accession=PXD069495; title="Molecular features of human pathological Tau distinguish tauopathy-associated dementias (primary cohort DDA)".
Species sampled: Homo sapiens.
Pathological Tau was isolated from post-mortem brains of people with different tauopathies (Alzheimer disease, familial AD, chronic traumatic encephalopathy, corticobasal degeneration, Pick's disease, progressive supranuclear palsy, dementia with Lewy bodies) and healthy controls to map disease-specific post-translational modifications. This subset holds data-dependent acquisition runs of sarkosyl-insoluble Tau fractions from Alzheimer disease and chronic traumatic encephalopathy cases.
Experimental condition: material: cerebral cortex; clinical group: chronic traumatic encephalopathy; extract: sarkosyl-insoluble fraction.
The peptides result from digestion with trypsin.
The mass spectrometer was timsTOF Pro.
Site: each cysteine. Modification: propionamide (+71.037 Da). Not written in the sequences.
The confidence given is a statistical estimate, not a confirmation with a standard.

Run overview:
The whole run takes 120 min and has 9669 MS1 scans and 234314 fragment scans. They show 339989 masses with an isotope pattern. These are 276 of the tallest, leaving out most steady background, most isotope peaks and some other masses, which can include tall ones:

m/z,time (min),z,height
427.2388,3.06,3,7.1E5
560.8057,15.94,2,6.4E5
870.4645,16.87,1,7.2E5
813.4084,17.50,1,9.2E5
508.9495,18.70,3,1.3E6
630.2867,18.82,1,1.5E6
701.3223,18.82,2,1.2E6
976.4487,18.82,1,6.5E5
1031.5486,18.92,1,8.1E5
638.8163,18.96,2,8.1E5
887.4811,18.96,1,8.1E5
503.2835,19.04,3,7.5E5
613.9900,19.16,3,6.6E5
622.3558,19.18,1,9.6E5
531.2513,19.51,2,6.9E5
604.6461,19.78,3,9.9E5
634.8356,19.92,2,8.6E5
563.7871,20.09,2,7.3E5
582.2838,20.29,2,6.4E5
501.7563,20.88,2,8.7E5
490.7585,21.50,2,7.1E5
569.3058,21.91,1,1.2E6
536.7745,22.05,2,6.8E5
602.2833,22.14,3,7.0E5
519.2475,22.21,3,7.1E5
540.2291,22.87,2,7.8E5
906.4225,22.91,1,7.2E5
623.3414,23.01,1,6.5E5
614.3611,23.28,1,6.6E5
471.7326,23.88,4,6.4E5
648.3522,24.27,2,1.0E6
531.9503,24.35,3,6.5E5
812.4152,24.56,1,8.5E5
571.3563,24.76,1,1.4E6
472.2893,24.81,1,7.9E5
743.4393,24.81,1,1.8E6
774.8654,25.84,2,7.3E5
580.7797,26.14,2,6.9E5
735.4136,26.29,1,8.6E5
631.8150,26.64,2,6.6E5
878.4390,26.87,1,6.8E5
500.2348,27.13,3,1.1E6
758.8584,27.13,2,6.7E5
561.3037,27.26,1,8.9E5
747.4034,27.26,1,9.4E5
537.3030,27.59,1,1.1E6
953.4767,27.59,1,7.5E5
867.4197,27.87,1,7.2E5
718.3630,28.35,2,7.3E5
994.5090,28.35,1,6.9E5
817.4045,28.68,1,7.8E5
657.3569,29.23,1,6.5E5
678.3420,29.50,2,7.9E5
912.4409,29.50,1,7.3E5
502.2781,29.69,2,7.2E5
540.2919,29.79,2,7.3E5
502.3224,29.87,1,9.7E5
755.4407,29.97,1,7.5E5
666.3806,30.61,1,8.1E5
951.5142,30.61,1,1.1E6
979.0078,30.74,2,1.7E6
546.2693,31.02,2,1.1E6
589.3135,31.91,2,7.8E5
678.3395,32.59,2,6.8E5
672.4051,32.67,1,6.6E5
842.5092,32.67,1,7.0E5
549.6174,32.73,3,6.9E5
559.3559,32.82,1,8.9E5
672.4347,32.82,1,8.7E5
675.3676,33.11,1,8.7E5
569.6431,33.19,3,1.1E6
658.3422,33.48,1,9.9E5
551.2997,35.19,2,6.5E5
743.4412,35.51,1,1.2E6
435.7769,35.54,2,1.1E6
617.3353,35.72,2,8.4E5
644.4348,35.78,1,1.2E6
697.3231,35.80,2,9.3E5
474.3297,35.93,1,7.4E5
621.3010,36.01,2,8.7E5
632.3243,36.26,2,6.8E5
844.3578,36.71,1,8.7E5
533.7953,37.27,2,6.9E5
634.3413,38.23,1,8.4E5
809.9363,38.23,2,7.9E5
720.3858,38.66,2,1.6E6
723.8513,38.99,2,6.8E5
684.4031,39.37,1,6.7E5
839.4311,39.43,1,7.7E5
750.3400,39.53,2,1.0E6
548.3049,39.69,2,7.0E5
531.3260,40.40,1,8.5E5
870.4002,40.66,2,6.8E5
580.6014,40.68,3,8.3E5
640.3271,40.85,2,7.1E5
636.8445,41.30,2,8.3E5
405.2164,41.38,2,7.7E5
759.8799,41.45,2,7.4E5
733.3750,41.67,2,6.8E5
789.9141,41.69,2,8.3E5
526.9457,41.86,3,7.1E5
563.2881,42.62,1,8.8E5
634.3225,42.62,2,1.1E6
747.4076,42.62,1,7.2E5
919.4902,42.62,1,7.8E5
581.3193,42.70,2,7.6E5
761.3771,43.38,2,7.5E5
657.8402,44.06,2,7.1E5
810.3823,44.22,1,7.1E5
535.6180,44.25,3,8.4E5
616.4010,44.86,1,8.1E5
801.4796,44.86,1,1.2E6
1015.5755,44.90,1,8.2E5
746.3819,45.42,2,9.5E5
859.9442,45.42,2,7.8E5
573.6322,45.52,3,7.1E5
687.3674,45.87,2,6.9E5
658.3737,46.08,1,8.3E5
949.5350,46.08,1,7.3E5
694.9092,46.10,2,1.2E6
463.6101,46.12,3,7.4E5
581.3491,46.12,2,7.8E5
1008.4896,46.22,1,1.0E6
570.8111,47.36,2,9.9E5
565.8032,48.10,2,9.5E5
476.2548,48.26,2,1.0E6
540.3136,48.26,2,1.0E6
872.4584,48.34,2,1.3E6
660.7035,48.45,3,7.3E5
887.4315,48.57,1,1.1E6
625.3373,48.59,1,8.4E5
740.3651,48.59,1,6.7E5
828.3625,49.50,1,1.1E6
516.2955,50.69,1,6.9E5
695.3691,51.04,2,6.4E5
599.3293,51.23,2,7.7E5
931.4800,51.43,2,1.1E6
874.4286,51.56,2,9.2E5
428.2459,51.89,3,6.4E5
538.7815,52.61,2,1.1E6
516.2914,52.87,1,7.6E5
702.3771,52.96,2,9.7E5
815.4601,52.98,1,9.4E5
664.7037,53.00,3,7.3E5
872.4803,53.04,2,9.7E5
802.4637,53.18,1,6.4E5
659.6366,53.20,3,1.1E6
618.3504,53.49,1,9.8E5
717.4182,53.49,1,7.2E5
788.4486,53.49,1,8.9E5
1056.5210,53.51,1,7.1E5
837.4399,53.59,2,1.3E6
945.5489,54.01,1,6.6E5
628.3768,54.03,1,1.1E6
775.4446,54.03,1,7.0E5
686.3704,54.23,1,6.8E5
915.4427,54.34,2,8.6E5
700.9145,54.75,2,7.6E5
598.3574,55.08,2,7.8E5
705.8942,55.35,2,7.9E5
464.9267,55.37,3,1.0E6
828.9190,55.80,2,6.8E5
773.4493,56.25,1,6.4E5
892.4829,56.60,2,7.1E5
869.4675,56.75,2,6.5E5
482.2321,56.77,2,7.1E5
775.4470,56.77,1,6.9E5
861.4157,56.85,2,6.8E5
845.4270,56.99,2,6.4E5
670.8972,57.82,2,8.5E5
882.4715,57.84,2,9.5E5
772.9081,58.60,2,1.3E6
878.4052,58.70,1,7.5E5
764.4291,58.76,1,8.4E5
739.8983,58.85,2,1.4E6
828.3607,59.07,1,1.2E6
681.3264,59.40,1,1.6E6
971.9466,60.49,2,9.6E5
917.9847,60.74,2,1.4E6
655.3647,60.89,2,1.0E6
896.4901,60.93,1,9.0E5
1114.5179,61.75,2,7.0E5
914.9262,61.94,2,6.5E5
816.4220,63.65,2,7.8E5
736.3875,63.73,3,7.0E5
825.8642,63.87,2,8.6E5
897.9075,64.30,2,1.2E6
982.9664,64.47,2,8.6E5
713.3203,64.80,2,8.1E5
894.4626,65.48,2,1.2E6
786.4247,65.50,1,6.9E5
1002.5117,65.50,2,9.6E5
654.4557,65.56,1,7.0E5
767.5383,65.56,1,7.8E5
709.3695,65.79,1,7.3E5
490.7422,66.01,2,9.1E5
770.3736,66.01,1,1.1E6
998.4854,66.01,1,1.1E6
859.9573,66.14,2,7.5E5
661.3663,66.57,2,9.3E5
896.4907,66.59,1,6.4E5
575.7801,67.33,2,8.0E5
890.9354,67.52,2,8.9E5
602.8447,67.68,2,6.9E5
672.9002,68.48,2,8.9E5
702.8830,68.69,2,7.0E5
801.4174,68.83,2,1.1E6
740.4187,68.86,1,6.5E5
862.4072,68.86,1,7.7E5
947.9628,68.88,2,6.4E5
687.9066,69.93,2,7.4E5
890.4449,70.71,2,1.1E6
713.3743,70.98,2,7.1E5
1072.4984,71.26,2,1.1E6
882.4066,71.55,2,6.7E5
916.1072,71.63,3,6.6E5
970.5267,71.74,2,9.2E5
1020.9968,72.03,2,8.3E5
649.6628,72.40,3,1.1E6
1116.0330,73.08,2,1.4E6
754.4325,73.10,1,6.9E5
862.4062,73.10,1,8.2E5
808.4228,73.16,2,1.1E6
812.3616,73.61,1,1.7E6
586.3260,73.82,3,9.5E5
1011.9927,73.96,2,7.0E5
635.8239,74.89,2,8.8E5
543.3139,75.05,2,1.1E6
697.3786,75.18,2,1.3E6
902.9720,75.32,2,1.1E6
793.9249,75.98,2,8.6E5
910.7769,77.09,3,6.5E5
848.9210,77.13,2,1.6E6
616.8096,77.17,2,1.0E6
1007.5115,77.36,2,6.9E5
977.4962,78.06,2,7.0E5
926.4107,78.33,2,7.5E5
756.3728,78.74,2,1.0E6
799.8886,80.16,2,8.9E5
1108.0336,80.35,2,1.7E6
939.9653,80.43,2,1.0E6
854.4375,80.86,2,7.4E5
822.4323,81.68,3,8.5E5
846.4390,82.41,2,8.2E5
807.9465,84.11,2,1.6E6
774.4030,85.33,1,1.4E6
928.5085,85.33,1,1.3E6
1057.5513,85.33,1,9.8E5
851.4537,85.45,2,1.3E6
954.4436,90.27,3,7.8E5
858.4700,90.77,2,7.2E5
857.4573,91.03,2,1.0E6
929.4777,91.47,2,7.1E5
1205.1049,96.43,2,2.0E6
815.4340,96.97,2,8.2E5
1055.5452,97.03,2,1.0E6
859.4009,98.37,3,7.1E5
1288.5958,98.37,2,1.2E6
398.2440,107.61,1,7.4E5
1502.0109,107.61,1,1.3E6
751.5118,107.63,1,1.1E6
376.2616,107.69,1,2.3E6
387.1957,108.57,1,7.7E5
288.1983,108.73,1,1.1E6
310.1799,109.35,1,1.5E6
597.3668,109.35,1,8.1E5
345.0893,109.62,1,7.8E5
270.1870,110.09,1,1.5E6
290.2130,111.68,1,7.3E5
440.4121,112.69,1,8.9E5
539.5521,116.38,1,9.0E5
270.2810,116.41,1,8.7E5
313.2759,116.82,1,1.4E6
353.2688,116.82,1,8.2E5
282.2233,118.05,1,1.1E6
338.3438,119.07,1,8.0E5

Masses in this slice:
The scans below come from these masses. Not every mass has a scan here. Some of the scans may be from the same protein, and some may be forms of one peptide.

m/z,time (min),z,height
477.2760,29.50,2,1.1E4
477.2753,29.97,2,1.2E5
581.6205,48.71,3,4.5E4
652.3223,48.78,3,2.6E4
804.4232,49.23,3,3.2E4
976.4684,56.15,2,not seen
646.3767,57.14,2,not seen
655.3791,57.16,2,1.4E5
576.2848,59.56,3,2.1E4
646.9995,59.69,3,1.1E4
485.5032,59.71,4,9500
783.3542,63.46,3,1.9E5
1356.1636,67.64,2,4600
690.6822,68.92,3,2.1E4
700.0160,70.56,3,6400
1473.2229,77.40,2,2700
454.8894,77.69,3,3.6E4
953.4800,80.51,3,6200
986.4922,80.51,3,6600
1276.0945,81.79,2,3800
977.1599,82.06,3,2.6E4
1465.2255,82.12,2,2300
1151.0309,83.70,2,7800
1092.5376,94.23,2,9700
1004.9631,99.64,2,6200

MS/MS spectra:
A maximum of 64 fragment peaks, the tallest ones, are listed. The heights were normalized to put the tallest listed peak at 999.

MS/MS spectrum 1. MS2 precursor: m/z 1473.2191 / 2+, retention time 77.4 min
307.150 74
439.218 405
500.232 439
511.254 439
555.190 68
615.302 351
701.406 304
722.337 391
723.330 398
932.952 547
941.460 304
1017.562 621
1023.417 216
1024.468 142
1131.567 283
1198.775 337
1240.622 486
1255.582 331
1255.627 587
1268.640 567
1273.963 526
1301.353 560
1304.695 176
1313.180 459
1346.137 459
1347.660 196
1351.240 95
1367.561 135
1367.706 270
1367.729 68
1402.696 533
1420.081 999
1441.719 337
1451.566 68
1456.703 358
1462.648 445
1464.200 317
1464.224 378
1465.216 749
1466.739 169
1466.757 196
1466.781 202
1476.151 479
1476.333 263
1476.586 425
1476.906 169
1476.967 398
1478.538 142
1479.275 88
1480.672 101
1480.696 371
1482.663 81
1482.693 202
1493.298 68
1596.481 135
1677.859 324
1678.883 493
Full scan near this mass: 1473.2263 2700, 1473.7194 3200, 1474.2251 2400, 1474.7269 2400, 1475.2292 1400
Ions assigned: 439.218 is y3 +YEK, 1131.567 is b12, 1268.640 is b13 +H, 1367.706 is b14 +V, 1466.757 is b15 +V, 722.337 is y6-H2O, 723.330 is y6-NH3, 1462.648 is y13-NH3, 1464.224 is precursor-H2O++
What it could be:
- AALAGGTTM[+15.9949]IIDHVVPEPESSLTEAYEK, probability 60%
- other, probability 40%
Source protein: Dihydropyrimidinase-related protein 3 (DPYSL3, Q14195), if the peptide is right

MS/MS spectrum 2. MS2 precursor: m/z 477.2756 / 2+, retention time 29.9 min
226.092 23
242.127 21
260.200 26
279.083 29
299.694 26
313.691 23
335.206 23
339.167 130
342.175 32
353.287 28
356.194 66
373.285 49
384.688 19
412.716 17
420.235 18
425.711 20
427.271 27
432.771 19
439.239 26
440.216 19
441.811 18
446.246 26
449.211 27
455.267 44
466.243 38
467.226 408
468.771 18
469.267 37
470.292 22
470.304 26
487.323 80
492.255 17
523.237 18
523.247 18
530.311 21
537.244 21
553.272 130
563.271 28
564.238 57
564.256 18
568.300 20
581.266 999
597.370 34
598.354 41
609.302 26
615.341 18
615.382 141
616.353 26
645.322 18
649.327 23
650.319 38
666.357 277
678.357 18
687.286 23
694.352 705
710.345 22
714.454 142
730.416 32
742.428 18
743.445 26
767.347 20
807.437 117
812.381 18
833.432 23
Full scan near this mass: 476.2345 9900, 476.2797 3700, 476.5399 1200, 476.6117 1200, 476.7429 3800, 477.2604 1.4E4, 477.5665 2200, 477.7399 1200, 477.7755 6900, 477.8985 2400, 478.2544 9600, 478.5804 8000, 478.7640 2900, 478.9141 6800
Ions assigned: 260.200 is y2 +IK, 373.285 is y3 +L, 487.323 is y4 +N, 615.382 is y5 +Q, 714.454 is y6 +V, 339.167 is b3 +QE[-18.0106]V, 467.226 is b4 +Q, 581.266 is b5 +N, 694.352 is b6 +L, 807.437 is b7 +I, 598.354 is y5-NH3, 449.211 is b4-H2O, 564.238 is b5-NH3, 553.272 is a5, 666.357 is a6, 342.175 is internal-VQN, 356.194 is internal-QNL
What it could be:
- QE[-18.0106]VQNLIK, probability 90%
Source protein: Dihydropyrimidinase-related protein 3 (DPYSL3, Q14195)

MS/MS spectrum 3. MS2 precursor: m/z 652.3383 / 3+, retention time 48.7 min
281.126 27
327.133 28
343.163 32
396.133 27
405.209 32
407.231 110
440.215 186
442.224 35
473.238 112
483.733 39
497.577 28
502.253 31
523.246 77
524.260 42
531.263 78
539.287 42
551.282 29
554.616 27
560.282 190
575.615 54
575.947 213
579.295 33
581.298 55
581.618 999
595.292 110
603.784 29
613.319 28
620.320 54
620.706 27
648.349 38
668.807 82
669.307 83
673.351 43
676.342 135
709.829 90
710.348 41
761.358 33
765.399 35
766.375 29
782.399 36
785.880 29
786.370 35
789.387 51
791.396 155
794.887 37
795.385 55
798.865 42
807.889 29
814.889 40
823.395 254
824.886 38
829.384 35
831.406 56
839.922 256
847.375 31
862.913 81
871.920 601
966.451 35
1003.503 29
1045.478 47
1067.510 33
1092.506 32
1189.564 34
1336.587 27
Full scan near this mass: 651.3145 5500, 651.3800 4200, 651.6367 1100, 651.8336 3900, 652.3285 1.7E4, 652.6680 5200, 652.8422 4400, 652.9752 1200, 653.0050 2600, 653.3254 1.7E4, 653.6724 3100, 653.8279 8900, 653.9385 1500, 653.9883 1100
Ions assigned: 407.231 is y3 +PYK, 829.384 is y6 +FQM[+15.9949], 966.451 is y7 +H, 483.733 is y7++, 1067.510 is y8 +T, 709.829 is y11++ +DVH, 766.375 is y12++ +I, 794.887 is y13++ +G, 871.920 is y15++ +PG, 581.618 is y15+++, 765.399 is y6-CH4SO, 1003.503 is y8-CH4SO, 785.880 is y13-H2O++, 786.370 is y13-NH3++, 839.922 is y15-CH4SO++, 862.913 is y15-H2O++, 814.889 is b15-NH3++, 343.163 is internal-GGID, 440.215 is internal-PGGID, 523.246 is internal-HTHF, 539.287 is internal-PGGIDV, 795.385 is y13++ isotope
What it could be:
- VIPGGIDVHTHFQM[+15.9949]PYK, probability 98%
Source protein: Dihydropyrimidinase-related protein 3 (DPYSL3, Q14195)

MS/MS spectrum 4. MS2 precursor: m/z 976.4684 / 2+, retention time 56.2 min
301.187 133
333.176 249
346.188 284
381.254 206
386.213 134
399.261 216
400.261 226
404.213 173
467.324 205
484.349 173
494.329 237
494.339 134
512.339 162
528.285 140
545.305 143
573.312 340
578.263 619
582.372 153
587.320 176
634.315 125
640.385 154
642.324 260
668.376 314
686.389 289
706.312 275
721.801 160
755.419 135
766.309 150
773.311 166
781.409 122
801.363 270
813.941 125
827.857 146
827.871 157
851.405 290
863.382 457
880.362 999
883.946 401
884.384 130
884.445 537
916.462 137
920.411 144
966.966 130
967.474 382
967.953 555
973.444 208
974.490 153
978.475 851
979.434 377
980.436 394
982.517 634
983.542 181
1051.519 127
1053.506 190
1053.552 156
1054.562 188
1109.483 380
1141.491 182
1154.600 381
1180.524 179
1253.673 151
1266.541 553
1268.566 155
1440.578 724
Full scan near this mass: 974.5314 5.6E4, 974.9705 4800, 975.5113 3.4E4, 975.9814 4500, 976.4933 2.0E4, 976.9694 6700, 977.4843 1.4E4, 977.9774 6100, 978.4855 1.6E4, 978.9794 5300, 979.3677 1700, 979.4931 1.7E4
Ions assigned: 333.176 is y3 +EGK, 404.213 is y4 +A, 578.263 is y5 +C, 706.312 is y6 +Q, 880.362 is y7 +C, 979.434 is y8 +V, 1266.541 is y11 +SAE, 1440.578 is y12 +C, 827.871 is y14++ +TL, 863.382 is y15++ +A, 399.261 is b4, 512.339 is b5 +L, 686.389 is b6 +C, 381.254 is b4-H2O, 494.329 is b5-H2O, 668.376 is b6-H2O, 755.419 is b7-H2O, 1054.562 is b10-H2O, 484.349 is a5, 967.474 is precursor-H2O++, 967.953 is precursor-NH3++, 980.436 is y8 isotope
What it could be:
- LLATLCSAEVCQCAEGK, probability 99%
Source protein: Complement C4-A (C4A, P0C0L4) (or a close relative)

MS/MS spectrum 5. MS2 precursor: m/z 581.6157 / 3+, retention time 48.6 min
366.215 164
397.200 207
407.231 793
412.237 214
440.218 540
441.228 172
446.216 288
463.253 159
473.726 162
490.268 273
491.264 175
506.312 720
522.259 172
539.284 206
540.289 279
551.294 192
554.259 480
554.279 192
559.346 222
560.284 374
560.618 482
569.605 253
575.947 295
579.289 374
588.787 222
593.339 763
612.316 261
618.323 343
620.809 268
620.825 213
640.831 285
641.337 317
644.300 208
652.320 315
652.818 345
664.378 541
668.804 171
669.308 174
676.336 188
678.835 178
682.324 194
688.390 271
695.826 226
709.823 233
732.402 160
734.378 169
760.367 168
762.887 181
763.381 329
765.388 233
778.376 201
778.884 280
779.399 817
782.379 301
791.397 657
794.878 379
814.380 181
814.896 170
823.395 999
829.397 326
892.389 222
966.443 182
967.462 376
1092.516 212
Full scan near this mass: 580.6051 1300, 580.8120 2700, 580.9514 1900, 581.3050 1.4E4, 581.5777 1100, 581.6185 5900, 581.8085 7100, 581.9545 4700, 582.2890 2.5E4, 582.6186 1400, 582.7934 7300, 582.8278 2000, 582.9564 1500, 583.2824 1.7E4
Relative to scan 3, this peptide measures about 212.17 Da lighter. The peaks in common include that scan's y3, y6, y7, y11++ and y13++.
Ions assigned: 407.231 is y3 +PYK, 554.259 is y4 +M[+15.9949], 682.324 is y5 +Q, 829.397 is y6 +F, 966.443 is y7 +H, 652.320 is y10++ +VHT, 709.823 is y11++ +D, 794.878 is y13++ +GI, 823.395 is y14++ +G, 440.218 is b5, 539.284 is b6 +V, 676.336 is b7 +H, 668.804 is b12++, 490.268 is y4-CH4SO, 618.323 is y5-CH4SO, 762.887 is y13-CH4SO++, 791.397 is y14-CH4SO++, 814.380 is y14-H2O++, 522.259 is b10-H2O++, 560.284 is precursor-CH4SO+++, 575.947 is precursor-NH3+++, 560.618 is precursor-CH4SO+++ isotope, 652.818 is y10++ isotope, 669.308 is b12++ isotope
What it could be:
- PGGIDVHTHFQM[+15.9949]PYK, probability 99%
Source protein: Dihydropyrimidinase-related protein 3 (DPYSL3, Q14195)

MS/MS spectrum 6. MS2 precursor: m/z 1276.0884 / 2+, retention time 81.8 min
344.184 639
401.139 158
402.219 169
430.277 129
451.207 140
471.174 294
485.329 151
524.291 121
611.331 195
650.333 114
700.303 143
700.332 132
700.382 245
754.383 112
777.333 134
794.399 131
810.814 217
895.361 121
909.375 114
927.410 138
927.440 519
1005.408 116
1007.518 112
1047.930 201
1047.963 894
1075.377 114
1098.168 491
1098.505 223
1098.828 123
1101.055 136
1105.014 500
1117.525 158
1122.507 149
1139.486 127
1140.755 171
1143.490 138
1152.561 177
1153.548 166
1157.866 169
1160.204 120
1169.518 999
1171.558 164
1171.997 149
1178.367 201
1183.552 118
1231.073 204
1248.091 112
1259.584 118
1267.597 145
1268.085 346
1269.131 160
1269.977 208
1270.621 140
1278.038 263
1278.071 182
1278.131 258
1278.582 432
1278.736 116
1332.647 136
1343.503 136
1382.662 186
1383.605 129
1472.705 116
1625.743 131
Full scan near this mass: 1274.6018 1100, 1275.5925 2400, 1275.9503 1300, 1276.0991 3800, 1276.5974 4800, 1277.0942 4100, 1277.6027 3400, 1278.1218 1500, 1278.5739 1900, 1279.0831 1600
Ions assigned: 524.291 is y4, 1169.518 is y10, 1047.963 is y19++, 344.184 is b3 +TLE, 611.331 is b6 +IPG, 927.440 is b9 +NSD, 1382.662 is b13, 794.399 is b8-H2O, 1267.597 is precursor-NH3++
What it could be:
- TLEIPGNSDPNMIPDGDFNSYVR, probability 90%
Source protein: Complement C4-A (C4A, P0C0L4) (or a close relative)

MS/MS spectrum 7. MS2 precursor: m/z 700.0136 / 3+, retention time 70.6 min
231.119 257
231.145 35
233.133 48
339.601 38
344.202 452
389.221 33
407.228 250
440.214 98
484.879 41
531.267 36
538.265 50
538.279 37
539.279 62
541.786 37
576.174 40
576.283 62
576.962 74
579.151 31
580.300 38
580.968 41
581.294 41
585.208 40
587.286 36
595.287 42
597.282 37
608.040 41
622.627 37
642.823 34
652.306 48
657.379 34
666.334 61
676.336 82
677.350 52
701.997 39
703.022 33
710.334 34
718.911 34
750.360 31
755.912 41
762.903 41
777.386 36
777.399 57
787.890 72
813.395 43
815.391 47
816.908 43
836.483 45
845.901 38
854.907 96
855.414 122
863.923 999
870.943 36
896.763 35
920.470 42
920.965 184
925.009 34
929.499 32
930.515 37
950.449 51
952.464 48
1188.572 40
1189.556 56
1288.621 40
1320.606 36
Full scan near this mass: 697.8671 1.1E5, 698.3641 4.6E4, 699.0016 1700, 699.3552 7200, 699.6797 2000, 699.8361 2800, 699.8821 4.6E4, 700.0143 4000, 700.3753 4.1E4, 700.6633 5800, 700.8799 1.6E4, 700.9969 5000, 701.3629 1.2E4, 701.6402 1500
Ions assigned: 407.228 is y3 +PYK, 538.265 is y4 +M, 666.334 is y5 +Q, 813.395 is y6 +F, 950.449 is y7 +H, 1188.572 is y9 +HT, 815.391 is y14++, 863.923 is y15++ +P, 576.283 is y15+++, 920.470 is y16++ +I, 854.907 is y15-H2O++, 855.414 is y15-NH3++, 231.119 is a2, 344.202 is a3, 440.214 is internal-PGGID, 539.279 is internal-PGGIDV
What it could be:
- [+27.9949]-MVIPGGIDVHTHFQMPYK, probability 85%
- other, probability 15%
Source protein: Dihydropyrimidinase-related protein 3 (DPYSL3, Q14195)

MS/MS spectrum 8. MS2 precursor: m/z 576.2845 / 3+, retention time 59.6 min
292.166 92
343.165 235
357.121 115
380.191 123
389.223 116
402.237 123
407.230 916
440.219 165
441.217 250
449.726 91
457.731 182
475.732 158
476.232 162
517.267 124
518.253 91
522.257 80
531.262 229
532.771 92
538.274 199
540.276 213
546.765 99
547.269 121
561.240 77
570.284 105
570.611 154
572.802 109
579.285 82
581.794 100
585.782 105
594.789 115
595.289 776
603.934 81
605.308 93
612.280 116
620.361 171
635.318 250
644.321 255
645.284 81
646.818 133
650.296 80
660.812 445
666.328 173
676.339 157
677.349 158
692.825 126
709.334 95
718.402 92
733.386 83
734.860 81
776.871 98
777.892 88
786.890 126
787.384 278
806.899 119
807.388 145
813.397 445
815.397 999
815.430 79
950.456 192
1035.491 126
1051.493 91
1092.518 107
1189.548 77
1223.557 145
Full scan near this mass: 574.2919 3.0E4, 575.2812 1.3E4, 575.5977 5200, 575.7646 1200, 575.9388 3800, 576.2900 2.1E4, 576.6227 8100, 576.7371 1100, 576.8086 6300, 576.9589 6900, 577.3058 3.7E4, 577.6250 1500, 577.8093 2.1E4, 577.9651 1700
Against scan 5, this peptide measures about 15.99 Da lighter. Shared peaks include scan 5's b5, b7 and y3. Moved by the same mass, divided by the ion's charge: scan 5's b12++ to 660.812, y4 to 538.274, y5 to 666.328, y6 to 813.397, y7 to 950.456.
Ions assigned: 407.230 is y3 +PYK, 538.274 is y4 +M, 666.328 is y5 +Q, 813.397 is y6 +F, 950.456 is y7 +H, 475.732 is y7++, 1051.493 is y8 +T, 594.789 is y9++ +H, 644.321 is y10++ +V, 786.890 is y13++ +GID, 815.397 is y14++ +G, 440.219 is b5, 676.339 is b7 +VH, 457.731 is b9++ +TH, 531.262 is b10++ +F, 595.289 is b11++ +Q, 660.812 is b12++ +M, 709.334 is b13++ +P, 292.166 is y2-H2O, 585.782 is y9-H2O++, 635.318 is y10-H2O++, 692.825 is y11-H2O++, 777.892 is y13-H2O++, 380.191 is b8-H2O++, 522.257 is b10-H2O++, 570.284 is precursor-H2O+++, 570.611 is precursor-NH3+++, 476.232 is y7++ isotope
What it could be:
- PGGIDVHTHFQMPYK, probability 99%
Source protein: Dihydropyrimidinase-related protein 3 (DPYSL3, Q14195)

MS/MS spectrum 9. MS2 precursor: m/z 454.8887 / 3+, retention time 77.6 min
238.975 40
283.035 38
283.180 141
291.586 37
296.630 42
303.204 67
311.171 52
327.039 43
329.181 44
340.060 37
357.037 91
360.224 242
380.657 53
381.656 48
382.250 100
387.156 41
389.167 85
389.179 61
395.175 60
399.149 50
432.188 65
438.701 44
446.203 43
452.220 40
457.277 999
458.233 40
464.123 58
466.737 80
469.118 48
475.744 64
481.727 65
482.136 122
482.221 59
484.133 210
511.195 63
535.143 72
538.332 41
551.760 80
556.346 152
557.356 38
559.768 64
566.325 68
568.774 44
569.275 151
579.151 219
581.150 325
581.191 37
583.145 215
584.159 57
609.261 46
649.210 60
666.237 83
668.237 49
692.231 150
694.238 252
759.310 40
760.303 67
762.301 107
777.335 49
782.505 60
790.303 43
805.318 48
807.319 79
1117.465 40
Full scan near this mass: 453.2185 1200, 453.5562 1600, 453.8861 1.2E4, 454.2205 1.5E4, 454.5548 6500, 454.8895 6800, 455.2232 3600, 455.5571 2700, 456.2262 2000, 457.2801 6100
Ions assigned: 303.204 is y3 +GVK, 360.224 is y4 +G, 457.277 is y5 +P, 556.346 is y6 +V, 782.505 is y8 +LI, 581.150 is b5, 694.238 is b6 +L, 807.319 is b7 +I, 790.303 is b7-NH3, 666.237 is a6, 311.171 is internal-VPGG
What it could be:
- QIGDNLIVPGGVK plus an iron(III) ion in place of three protons (+52.911 Da), site not determined, probability 90%
Source protein: Dihydropyrimidinase-related protein 3 (DPYSL3, Q14195)

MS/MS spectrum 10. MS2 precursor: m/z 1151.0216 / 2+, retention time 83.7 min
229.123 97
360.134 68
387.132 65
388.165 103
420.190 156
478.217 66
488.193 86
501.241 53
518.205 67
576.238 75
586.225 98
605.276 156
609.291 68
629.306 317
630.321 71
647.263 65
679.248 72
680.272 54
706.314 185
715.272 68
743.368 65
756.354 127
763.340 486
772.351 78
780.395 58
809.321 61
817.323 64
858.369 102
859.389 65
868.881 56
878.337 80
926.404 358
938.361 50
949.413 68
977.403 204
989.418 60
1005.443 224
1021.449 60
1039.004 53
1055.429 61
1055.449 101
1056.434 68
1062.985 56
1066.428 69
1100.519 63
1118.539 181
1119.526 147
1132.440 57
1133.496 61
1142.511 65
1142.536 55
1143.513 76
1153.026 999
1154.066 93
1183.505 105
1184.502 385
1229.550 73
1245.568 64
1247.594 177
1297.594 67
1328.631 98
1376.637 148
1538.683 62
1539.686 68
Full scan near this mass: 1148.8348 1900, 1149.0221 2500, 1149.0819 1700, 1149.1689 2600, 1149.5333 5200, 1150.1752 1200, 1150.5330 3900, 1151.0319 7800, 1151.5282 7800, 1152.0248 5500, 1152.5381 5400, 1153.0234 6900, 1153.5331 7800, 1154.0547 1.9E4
Ions assigned: 420.190 is y3 +CQV, 605.276 is y5 +QG, 706.314 is y6 +T, 763.340 is y7 +G, 926.404 is y8 +Y, 1055.449 is y9 +E, 1183.505 is y10 +Q, 388.165 is b4, 629.306 is b6 +QL, 858.369 is b8 +ND, 1005.443 is b9 +F, 1118.539 is b10 +L, 1538.683 is b13 +QEY, 1100.519 is b10-H2O, 1229.550 is b11-NH3, 1142.511 is precursor-NH3++, 360.134 is internal-QGC, 488.193 is internal-QGCQ, 1539.686 is b13 isotope
What it could be:
- AACAQLNDFLQEYGTQGCQV, probability 99%
Source protein: Complement C4-A (C4A, P0C0L4) (or a close relative)

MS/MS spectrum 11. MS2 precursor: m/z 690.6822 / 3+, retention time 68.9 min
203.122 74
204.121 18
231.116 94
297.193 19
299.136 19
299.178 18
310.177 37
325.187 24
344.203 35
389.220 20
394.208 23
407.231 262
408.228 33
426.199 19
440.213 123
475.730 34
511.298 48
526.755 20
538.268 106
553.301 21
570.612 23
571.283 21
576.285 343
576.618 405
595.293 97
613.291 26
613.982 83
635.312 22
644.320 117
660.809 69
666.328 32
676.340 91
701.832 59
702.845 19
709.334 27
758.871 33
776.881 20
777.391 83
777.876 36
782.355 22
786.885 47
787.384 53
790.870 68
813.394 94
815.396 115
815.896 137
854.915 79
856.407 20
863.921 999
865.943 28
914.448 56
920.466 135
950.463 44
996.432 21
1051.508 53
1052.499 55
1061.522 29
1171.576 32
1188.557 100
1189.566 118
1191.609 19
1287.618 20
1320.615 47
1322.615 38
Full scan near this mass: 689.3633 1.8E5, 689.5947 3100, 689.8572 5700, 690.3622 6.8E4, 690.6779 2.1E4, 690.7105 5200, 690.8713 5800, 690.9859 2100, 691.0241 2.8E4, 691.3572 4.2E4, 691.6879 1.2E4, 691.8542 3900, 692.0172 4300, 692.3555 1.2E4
Against scan 7, this peptide measures about 27.99 Da lighter. The peaks in common include that scan's y5, y6, y7, y9, y14++, y15++, y15+++ and y16++.
Ions assigned: 310.177 is y2 +YK, 407.231 is y3 +P, 204.121 is y3++, 538.268 is y4 +M, 666.328 is y5 +Q, 813.394 is y6 +F, 950.463 is y7 +H, 475.730 is y7++, 1051.508 is y8 +T, 1188.557 is y9 +H, 1287.618 is y10 +V, 644.320 is y10++, 701.832 is y11++ +D, 786.885 is y13++ +GI, 815.396 is y14++ +G, 863.921 is y15++ +P, 576.285 is y15+++, 920.466 is y16++ +I, 613.982 is y16+++, 231.116 is b2 +MV, 344.203 is b3 +I, 389.220 is y3-H2O, 635.312 is y10-H2O++, 777.876 is y13-H2O++, 854.915 is y15-H2O++, 203.122 is a2, 325.187 is internal-IPGG, 440.213 is internal-PGGID, 576.618 is y15+++ isotope, 787.384 is y13++ isotope, 815.896 is y14++ isotope, 1189.566 is y9 isotope
What it could be:
- MVIPGGIDVHTHFQMPYK, probability 99%
Source protein: Dihydropyrimidinase-related protein 3 (DPYSL3, Q14195)

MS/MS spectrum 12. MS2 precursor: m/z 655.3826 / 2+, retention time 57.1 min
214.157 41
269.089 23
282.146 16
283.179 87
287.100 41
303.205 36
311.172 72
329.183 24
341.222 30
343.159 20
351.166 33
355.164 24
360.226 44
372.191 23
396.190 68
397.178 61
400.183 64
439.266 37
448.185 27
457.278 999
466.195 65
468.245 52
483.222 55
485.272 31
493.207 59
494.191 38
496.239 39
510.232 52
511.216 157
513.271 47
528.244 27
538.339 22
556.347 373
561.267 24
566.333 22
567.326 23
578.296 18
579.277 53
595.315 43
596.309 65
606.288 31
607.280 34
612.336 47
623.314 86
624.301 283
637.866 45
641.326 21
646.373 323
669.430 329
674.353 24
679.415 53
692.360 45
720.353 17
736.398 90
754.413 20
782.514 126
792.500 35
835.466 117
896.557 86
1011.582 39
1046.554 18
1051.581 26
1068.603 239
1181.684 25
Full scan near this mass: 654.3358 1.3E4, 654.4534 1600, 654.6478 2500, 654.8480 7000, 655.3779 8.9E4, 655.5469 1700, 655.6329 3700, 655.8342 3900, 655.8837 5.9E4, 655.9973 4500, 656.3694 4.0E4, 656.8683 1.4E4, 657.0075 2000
Relative to scan 9, this peptide measures about 52.89 Da lighter. Shared peaks include scan 9's y3, y4, y5, y6 and y8. Moved by the same mass: that scan's b5 to 528.244, b7 to 754.413.
Ions assigned: 303.205 is y3 +GVK, 360.226 is y4 +G, 457.278 is y5 +P, 556.347 is y6 +V, 669.430 is y7 +I, 782.514 is y8 +L, 896.557 is y9 +N, 1011.582 is y10 +D, 1068.603 is y11 +G, 1181.684 is y12 +I, 528.244 is b5, 641.326 is b6 +L, 754.413 is b7 +I, 1051.581 is y11-NH3, 282.146 is b3-NH3, 396.190 is b4-H2O, 397.178 is b4-NH3, 510.232 is b5-H2O, 511.216 is b5-NH3, 623.314 is b6-H2O, 624.301 is b6-NH3, 736.398 is b7-H2O, 835.466 is b8-H2O, 1046.554 is b11-H2O, 214.157 is a2, 646.373 is precursor-H2O++, 287.100 is internal-GDN, 311.172 is internal-VPGG, 341.222 is internal-NLI, 343.159 is internal-DNL, 400.183 is internal-IGDN
What it could be:
- QIGDNLIVPGGVK, probability 99%
Source protein: Dihydropyrimidinase-related protein 3 (DPYSL3, Q14195)

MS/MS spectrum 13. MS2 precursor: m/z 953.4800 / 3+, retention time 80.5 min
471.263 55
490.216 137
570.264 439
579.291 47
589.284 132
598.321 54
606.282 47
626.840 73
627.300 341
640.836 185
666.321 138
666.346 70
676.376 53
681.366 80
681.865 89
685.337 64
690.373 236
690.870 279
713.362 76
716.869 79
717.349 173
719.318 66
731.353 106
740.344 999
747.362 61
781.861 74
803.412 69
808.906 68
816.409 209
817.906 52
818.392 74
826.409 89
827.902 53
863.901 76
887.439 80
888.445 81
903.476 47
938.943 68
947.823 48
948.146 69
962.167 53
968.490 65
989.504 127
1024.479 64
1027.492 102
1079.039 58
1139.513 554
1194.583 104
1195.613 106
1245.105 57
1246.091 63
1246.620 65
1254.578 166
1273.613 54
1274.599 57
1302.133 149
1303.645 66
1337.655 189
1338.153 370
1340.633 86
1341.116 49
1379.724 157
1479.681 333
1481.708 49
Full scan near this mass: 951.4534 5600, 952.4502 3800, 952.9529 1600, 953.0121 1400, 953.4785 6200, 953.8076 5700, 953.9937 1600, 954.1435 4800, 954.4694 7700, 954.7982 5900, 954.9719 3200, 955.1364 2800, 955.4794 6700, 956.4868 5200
Ions assigned: 740.344 is y6, 1027.492 is y9 +SSL, 627.300 is y11++ +PE, 1479.681 is y13 +PE, 1194.583 is y21++, 1245.105 is y22++ +T, 1273.613 is y23++ +G, 1302.133 is y24++ +G, 1337.655 is y25++ +A, 471.263 is b6, 640.836 is b13++, 1379.724 is b14 +V, 690.373 is b14++, 803.412 is b16++ +PE, 1139.513 is y10-NH3, 570.264 is y10-NH3++, 731.353 is y13-H2O++, 685.337 is b8-H2O, 681.366 is b14-H2O++, 681.865 is b14-H2O++ isotope, 690.870 is b14++ isotope, 1338.153 is y25++ isotope
What it could be:
- ALAGGTTMIIDHVVPEPESSLTEAYEK, probability 90%
Source protein: Dihydropyrimidinase-related protein 3 (DPYSL3, Q14195)

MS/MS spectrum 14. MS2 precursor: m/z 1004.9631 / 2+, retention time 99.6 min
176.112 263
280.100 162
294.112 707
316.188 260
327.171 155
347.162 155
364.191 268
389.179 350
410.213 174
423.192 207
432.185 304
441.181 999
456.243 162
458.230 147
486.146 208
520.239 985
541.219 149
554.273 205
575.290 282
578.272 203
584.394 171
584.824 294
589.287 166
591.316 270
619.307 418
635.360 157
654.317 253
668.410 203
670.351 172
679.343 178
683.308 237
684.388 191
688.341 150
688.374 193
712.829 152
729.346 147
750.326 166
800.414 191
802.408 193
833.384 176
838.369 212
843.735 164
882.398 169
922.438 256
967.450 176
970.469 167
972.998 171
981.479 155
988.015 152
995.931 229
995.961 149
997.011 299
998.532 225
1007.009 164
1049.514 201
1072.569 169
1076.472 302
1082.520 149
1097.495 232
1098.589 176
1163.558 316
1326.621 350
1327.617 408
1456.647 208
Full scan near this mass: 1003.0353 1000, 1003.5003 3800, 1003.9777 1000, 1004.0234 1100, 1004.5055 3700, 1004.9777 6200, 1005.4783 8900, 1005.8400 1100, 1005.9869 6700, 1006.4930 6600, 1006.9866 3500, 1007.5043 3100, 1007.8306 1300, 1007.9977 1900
Ions assigned: 294.112 is y2 +TC, 441.181 is y3 +F, 683.308 is y5 +EI, 520.239 is b4, 619.307 is b5 +V, 1163.558 is b10, 1326.621 is b11 +Y, 364.191 is a3, 591.316 is a5, 995.961 is precursor-H2O++, 1327.617 is b11 isotope
What it could be:
- DLYQVSNTELYEIFTC, probability 90%
Source protein: Dihydropyrimidinase-related protein 3 (DPYSL3, Q14195)

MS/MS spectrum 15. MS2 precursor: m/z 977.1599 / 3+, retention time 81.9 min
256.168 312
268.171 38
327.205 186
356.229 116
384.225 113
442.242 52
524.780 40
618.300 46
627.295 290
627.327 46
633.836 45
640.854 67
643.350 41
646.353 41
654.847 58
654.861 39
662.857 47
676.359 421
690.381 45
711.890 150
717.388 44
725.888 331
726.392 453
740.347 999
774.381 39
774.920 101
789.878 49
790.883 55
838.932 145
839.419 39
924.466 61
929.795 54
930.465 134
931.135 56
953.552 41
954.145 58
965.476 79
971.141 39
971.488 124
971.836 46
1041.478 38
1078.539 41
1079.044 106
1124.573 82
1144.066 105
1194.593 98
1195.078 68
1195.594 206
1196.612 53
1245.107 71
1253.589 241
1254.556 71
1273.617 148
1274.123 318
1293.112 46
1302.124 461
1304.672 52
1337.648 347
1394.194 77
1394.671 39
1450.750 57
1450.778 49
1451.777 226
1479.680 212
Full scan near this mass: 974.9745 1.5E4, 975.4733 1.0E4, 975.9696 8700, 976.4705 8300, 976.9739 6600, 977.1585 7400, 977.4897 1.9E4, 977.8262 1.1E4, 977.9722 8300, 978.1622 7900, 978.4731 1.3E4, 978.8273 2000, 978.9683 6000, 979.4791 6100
Against scan 13, this peptide measures about 71.04 Da heavier. The peaks in common include that scan's y6, y11++, y13, y21++, y22++, y23++, y24++ and y25++. Shifted by that mass, divided by the ion's charge: that scan's b13++ to 676.359 (b14++ here), b14 to 1450.778 (b15 here), b14++ to 725.888 (b15++ here), b16++ to 838.932 (b17++ here).
Ions assigned: 740.347 is y6, 1253.589 is y11, 627.295 is y11++, 1479.680 is y13 +PE, 789.878 is y14++ +V, 839.419 is y15++ +V, 965.476 is y17++ +DH, 1078.539 is y19++ +II, 1144.066 is y20++ +M, 1194.593 is y21++ +T, 1245.107 is y22++ +T, 1273.617 is y23++ +G, 1302.124 is y24++ +G, 1337.648 is y25++ +A, 1394.194 is y26++ +L, 929.795 is y26+++, 256.168 is b3 +AAL, 327.205 is b4 +A, 384.225 is b5 +G, 643.350 is b8 +GTT, 774.381 is b9 +M, 676.359 is b14++, 1450.778 is b15 +V, 725.888 is b15++, 838.932 is b17++ +PE, 618.300 is y11-H2O++, 1293.112 is y24-H2O++, 356.229 is a5, 971.141 is precursor-H2O+++, 971.488 is precursor-NH3+++, 726.392 is b15++ isotope, 1274.123 is y23++ isotope
What it could be:
- AALAGGTTMIIDHVVPEPESSLTEAYEK, probability 99%
Source protein: Dihydropyrimidinase-related protein 3 (DPYSL3, Q14195)

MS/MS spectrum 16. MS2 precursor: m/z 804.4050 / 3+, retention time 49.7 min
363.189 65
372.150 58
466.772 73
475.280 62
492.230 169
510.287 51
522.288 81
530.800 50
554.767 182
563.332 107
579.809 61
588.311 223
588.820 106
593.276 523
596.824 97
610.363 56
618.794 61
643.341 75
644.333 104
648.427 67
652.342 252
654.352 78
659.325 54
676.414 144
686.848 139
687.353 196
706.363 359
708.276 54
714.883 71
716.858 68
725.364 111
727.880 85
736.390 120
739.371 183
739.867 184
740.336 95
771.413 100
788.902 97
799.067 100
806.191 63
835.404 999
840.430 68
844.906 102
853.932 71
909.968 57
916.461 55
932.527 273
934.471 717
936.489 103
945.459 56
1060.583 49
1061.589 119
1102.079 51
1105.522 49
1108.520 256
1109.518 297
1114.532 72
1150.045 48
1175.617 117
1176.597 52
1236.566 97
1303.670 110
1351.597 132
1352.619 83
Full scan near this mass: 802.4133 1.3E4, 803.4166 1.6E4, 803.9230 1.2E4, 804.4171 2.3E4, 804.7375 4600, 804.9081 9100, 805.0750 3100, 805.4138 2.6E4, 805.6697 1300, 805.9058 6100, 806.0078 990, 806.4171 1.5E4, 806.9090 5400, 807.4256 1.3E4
Ions assigned: 363.189 is y3 +ESK, 492.230 is y4 +E, 593.276 is y5 +T, 706.363 is y6 +I, 835.404 is y7 +E, 934.471 is y8 +V, 1108.520 is y9 +C, 554.767 is y9++, 1236.566 is y10 +Q, 618.794 is y10++, 1351.597 is y11 +D, 740.336 is y12++ +Q, 563.332 is b5, 676.414 is b6 +I, 932.527 is b8 +QQ, 466.772 is b8++, 1060.583 is b9 +Q, 530.800 is b9++, 1175.617 is b10 +D, 588.311 is b10++, 1303.670 is b11 +Q, 652.342 is b11++, 739.371 is b12++ +C, 788.902 is b13++ +V, 909.968 is b15++ +EI, 916.461 is y8-H2O, 1105.522 is y18-NH3++, 522.288 is b9-NH3++, 643.341 is b11-H2O++, 844.906 is b14-NH3++, 372.150 is internal-QQD, 739.867 is b12++ isotope, 1109.518 is y9 isotope
What it could be:
- LAQIHIQQQDQCVEITEESK, probability 99%
Source protein: Dynactin subunit 3 (DCTN3, O75935)

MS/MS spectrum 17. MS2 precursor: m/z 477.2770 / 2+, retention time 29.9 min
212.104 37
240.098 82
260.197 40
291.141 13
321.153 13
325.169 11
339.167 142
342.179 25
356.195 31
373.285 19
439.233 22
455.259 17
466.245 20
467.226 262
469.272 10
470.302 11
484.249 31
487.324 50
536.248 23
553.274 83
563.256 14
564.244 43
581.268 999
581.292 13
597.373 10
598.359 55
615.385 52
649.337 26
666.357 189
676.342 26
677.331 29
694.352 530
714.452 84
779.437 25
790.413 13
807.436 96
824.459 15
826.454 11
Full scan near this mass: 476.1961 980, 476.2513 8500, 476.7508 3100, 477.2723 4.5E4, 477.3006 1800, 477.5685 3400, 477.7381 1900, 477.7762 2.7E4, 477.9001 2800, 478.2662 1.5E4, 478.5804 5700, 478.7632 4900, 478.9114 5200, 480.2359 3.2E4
Same precursor as scan 2 and at about the same time. Recurring here: scan 2's b5, b6, b7, y2, y3, y4, y5 and y6.
Ions assigned: 260.197 is y2 +IK, 373.285 is y3 +L, 487.324 is y4 +N, 615.385 is y5 +Q, 714.452 is y6 +V, 240.098 is b2 +QE[-18.0106], 339.167 is b3 +V, 467.226 is b4 +Q, 581.268 is b5 +N, 694.352 is b6 +L, 807.436 is b7 +I, 470.302 is y4-NH3, 598.359 is y5-NH3, 321.153 is b3-H2O, 563.256 is b5-H2O, 564.244 is b5-NH3, 676.342 is b6-H2O, 677.331 is b6-NH3, 790.413 is b7-NH3, 212.104 is a2, 439.233 is a4, 553.274 is a5, 666.357 is a6, 342.179 is internal-VQN, 356.195 is internal-QNL, 455.259 is internal-VQNL
What it could be:
- QE[-18.0106]VQNLIK, probability 90%
Source protein: Dihydropyrimidinase-related protein 3 (DPYSL3, Q14195)

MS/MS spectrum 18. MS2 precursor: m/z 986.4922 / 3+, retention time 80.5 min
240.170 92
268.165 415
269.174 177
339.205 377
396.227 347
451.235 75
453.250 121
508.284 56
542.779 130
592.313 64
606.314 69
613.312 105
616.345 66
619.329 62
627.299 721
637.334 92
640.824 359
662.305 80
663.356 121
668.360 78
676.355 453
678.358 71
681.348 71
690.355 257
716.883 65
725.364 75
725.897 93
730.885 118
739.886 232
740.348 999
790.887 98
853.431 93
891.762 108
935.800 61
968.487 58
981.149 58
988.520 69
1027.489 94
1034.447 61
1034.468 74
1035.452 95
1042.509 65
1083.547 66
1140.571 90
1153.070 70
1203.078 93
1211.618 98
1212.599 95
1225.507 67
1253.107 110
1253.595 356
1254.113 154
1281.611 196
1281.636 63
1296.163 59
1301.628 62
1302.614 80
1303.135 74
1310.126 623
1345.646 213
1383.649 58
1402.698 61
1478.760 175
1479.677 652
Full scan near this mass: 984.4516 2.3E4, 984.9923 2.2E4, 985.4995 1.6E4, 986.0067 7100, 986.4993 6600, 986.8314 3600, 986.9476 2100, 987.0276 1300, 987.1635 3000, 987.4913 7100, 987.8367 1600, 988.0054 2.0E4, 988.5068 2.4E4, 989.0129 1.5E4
Ions assigned: -
What it could be: unknown

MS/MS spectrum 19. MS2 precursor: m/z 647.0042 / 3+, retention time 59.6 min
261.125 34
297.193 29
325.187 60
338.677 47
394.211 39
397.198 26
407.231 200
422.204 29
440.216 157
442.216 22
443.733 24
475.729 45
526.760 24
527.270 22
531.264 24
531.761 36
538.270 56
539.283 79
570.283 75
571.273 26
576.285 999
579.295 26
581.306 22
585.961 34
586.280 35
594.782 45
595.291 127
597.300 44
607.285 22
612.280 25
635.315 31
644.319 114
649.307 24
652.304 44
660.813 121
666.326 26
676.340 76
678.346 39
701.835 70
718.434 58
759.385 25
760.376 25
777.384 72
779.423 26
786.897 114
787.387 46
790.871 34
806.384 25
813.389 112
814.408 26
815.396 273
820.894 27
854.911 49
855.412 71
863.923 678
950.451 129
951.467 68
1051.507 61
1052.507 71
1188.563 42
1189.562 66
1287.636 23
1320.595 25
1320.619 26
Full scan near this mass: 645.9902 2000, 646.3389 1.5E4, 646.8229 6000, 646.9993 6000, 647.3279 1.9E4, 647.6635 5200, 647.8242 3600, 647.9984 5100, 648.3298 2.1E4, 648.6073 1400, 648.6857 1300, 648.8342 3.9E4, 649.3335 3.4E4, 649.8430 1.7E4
Compared with scan 3, the neutral mass is about 16.00 Da lighter. Shared peaks include that scan's y3. Moved by the same mass, divided by the ion's charge: that scan's y6 to 813.389, y7 to 950.451, y7++ to 475.729, y8 to 1051.507, y11++ to 701.835.
Ions assigned: 407.231 is y3 +PYK, 538.270 is y4 +M, 666.326 is y5 +Q, 813.389 is y6 +F, 950.451 is y7 +H, 475.729 is y7++, 1051.507 is y8 +T, 1188.563 is y9 +H, 594.782 is y9++, 1287.636 is y10 +V, 644.319 is y10++, 701.835 is y11++ +D, 786.897 is y13++ +GI, 815.396 is y14++ +G, 863.923 is y15++ +P, 576.285 is y15+++, 261.125 is y4-NH3++, 649.307 is y5-NH3, 586.280 is y9-NH3++, 635.315 is y10-H2O++, 806.384 is y14-H2O++, 854.911 is y15-H2O++, 855.412 is y15-NH3++, 325.187 is internal-IPGG, 440.216 is internal-PGGID, 539.283 is internal-PGGIDV, 1052.507 is y8 isotope
What it could be:
- VIPGGIDVHTHFQMPYK, probability 99%
Source protein: Dihydropyrimidinase-related protein 3 (DPYSL3, Q14195)

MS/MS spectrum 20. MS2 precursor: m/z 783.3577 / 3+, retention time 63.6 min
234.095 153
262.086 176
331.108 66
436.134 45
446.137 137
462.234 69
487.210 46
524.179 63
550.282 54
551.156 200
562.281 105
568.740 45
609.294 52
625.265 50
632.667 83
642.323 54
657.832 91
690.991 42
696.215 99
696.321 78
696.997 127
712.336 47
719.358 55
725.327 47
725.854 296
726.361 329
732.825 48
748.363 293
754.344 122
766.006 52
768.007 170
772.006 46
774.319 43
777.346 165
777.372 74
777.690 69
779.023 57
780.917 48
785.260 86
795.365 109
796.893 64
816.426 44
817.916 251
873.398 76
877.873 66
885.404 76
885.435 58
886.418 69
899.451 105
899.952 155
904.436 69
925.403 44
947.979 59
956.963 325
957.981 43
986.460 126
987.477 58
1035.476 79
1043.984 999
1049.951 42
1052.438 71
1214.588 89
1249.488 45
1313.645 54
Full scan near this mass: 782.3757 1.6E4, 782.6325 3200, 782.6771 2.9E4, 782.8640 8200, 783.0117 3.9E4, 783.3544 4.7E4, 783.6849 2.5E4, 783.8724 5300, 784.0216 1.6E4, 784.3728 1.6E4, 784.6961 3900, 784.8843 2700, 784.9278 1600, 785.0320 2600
Ions assigned: 562.281 is y5, 748.363 is y6 +W, 885.435 is y7 +H, 986.460 is y8 +T, 550.282 is y9++ +I, 1214.588 is y10 +D, 1313.645 is y11 +V, 725.854 is y12++ +H, 817.916 is y14++ +AL, 899.451 is y15++ +Y, 956.963 is y16++ +D, 1043.984 is y17++ +C, 754.344 is y18+++ +C, 262.086 is b2 +SC, 436.134 is b3 +C, 551.156 is b4 +D, 785.260 is b6 +YA, 1249.488 is b10, 1035.476 is y17-NH3++, 696.215 is b5-H2O, 234.095 is a2, 777.346 is precursor-H2O+++, 777.690 is precursor-NH3+++, 524.179 is internal-CDYA, 726.361 is y12++ isotope, 899.952 is y15++ isotope
What it could be:
- SCCDYALHVDITHWNDSVK, probability 99%
Source protein: Dihydropyrimidinase-related protein 3 (DPYSL3, Q14195)

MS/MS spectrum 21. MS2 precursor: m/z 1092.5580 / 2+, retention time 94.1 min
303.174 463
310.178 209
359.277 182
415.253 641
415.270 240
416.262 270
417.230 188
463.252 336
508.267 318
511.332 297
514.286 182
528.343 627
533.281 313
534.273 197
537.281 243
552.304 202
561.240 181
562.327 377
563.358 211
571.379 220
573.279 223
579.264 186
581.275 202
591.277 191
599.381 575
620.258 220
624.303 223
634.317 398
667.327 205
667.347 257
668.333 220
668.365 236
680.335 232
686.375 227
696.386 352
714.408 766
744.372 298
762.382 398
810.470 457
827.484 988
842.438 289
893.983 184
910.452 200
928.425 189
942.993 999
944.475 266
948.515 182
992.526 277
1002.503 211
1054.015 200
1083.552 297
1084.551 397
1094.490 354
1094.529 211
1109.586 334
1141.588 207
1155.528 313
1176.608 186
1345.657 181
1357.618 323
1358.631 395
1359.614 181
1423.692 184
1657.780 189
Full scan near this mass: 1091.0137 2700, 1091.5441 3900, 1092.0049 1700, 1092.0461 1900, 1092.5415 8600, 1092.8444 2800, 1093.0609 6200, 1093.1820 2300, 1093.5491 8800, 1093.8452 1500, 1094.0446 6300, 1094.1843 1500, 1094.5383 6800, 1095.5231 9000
Ions assigned: -
What it could be: no confident match

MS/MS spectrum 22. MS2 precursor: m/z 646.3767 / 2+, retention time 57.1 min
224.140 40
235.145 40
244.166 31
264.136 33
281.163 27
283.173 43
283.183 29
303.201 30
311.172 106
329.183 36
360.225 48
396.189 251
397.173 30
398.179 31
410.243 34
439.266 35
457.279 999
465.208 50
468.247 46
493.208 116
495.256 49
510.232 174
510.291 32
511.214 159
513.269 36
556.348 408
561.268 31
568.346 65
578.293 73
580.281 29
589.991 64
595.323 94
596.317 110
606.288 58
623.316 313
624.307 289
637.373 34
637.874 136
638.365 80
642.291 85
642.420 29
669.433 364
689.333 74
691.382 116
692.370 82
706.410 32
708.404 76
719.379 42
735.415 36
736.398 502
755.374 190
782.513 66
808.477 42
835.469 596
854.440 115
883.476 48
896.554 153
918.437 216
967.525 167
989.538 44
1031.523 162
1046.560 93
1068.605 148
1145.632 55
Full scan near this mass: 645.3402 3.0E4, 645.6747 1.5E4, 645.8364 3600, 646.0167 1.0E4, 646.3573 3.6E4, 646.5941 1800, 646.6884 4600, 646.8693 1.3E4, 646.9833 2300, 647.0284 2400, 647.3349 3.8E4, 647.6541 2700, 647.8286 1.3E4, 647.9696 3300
Ions assigned: -
What it could be: no peptide assigned

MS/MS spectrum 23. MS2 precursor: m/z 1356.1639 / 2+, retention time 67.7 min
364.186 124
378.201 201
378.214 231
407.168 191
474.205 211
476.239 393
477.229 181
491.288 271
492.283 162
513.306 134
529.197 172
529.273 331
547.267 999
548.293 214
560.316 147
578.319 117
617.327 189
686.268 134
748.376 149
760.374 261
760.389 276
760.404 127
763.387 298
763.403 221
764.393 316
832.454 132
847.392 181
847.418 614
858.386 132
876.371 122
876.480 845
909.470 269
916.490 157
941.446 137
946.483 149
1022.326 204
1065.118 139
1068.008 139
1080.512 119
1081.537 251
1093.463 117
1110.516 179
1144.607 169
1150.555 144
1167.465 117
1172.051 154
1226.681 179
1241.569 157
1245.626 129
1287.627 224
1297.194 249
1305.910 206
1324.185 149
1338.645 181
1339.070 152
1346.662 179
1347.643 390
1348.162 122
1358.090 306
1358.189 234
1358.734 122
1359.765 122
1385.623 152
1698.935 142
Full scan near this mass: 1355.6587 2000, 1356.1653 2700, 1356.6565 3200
Ions assigned: 476.239 is y4, 547.267 is y5 +A, 760.389 is y8 +GGV, 847.418 is y9 +S, 946.483 is y10 +V, 1245.626 is y13 +GQ[+0.9840]L, 378.201 is b3 +TIY, 491.288 is b4 +I, 578.319 is b5 +S, 763.403 is b7 +GQ, 876.480 is b8 +I, 560.316 is b5-H2O, 617.327 is b6-H2O, 916.490 is b9-NH3, 1347.643 is precursor-NH3++, 364.186 is internal-YIS
What it could be:
- TIYISGQIGM[+15.9949]DPSSGQ[+0.9840]LVSGGVAEEAK, probability 60%
- TIYISGQIGM[+15.9949]DPSSGQLVSGGVAEEAK isolated at M+1, probability 20%
- other, probability 20%
Either deamidation, or the instrument picked a heavier isotope.
Source protein: 2-iminobutanoate/2-iminopropanoate deaminase (RIDA, P52758)

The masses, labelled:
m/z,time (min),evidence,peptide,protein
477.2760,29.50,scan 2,QE[-18.0106]VQNLIK,DPYSL3
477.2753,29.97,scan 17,QE[-18.0106]VQNLIK,DPYSL3
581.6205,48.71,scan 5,PGGIDVHTHFQM[+15.9949]PYK,DPYSL3
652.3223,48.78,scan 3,VIPGGIDVHTHFQM[+15.9949]PYK,DPYSL3
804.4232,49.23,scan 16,LAQIHIQQQDQCVEITEESK,DCTN3
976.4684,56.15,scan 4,LLATLCSAEVCQCAEGK,C4A (or a close relative)
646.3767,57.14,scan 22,unassigned,-
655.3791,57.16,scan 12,QIGDNLIVPGGVK,DPYSL3
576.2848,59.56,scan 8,PGGIDVHTHFQMPYK,DPYSL3
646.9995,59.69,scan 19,VIPGGIDVHTHFQMPYK,DPYSL3
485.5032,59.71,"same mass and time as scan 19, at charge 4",VIPGGIDVHTHFQMPYK,DPYSL3
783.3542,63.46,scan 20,SCCDYALHVDITHWNDSVK,DPYSL3
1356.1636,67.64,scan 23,TIYISGQIGM[+15.9949]DPSSGQ[+0.9840]LVSGGVAEEAK (uncertain),RIDA
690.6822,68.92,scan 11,MVIPGGIDVHTHFQMPYK,DPYSL3
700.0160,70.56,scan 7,[+27.9949]-MVIPGGIDVHTHFQMPYK,DPYSL3
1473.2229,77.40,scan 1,AALAGGTTM[+15.9949]IIDHVVPEPESSLTEAYEK (uncertain),"DPYSL3, if the peptide is right"
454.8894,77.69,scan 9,QIGDNLIVPGGVK with an iron(III) ion in place of three protons (+52.911 Da) (unlocalised),DPYSL3
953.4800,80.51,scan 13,ALAGGTTMIIDHVVPEPESSLTEAYEK,DPYSL3
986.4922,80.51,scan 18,unassigned,-
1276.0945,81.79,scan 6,TLEIPGNSDPNMIPDGDFNSYVR,C4A (or a close relative)
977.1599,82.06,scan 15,AALAGGTTMIIDHVVPEPESSLTEAYEK,DPYSL3
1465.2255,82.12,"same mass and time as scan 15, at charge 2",AALAGGTTMIIDHVVPEPESSLTEAYEK,DPYSL3
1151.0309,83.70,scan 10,AACAQLNDFLQEYGTQGCQV,C4A (or a close relative)
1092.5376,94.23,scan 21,unassigned,-
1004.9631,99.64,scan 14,DLYQVSNTELYEIFTC,DPYSL3

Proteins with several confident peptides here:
- Scans 2, 3, 5, 7, 8, 9, 11, 12, 13, 14, 15, 17, 19 and 20: 9 peptides of Dihydropyrimidinase-related protein 3 (DPYSL3, Q14195). These scans cover residues 44-56, 64-81, 95-122, 131-157 and 172-187 of its 570 residues. Scan 1 may belong here too.
- Scans 4, 6 and 10: 3 peptides of Complement C4-A (C4A, P0C0L4). These scans cover residues 957-979, 1578-1594 and 1725-1744 of its 1744 residues. Each could also come from a close relative.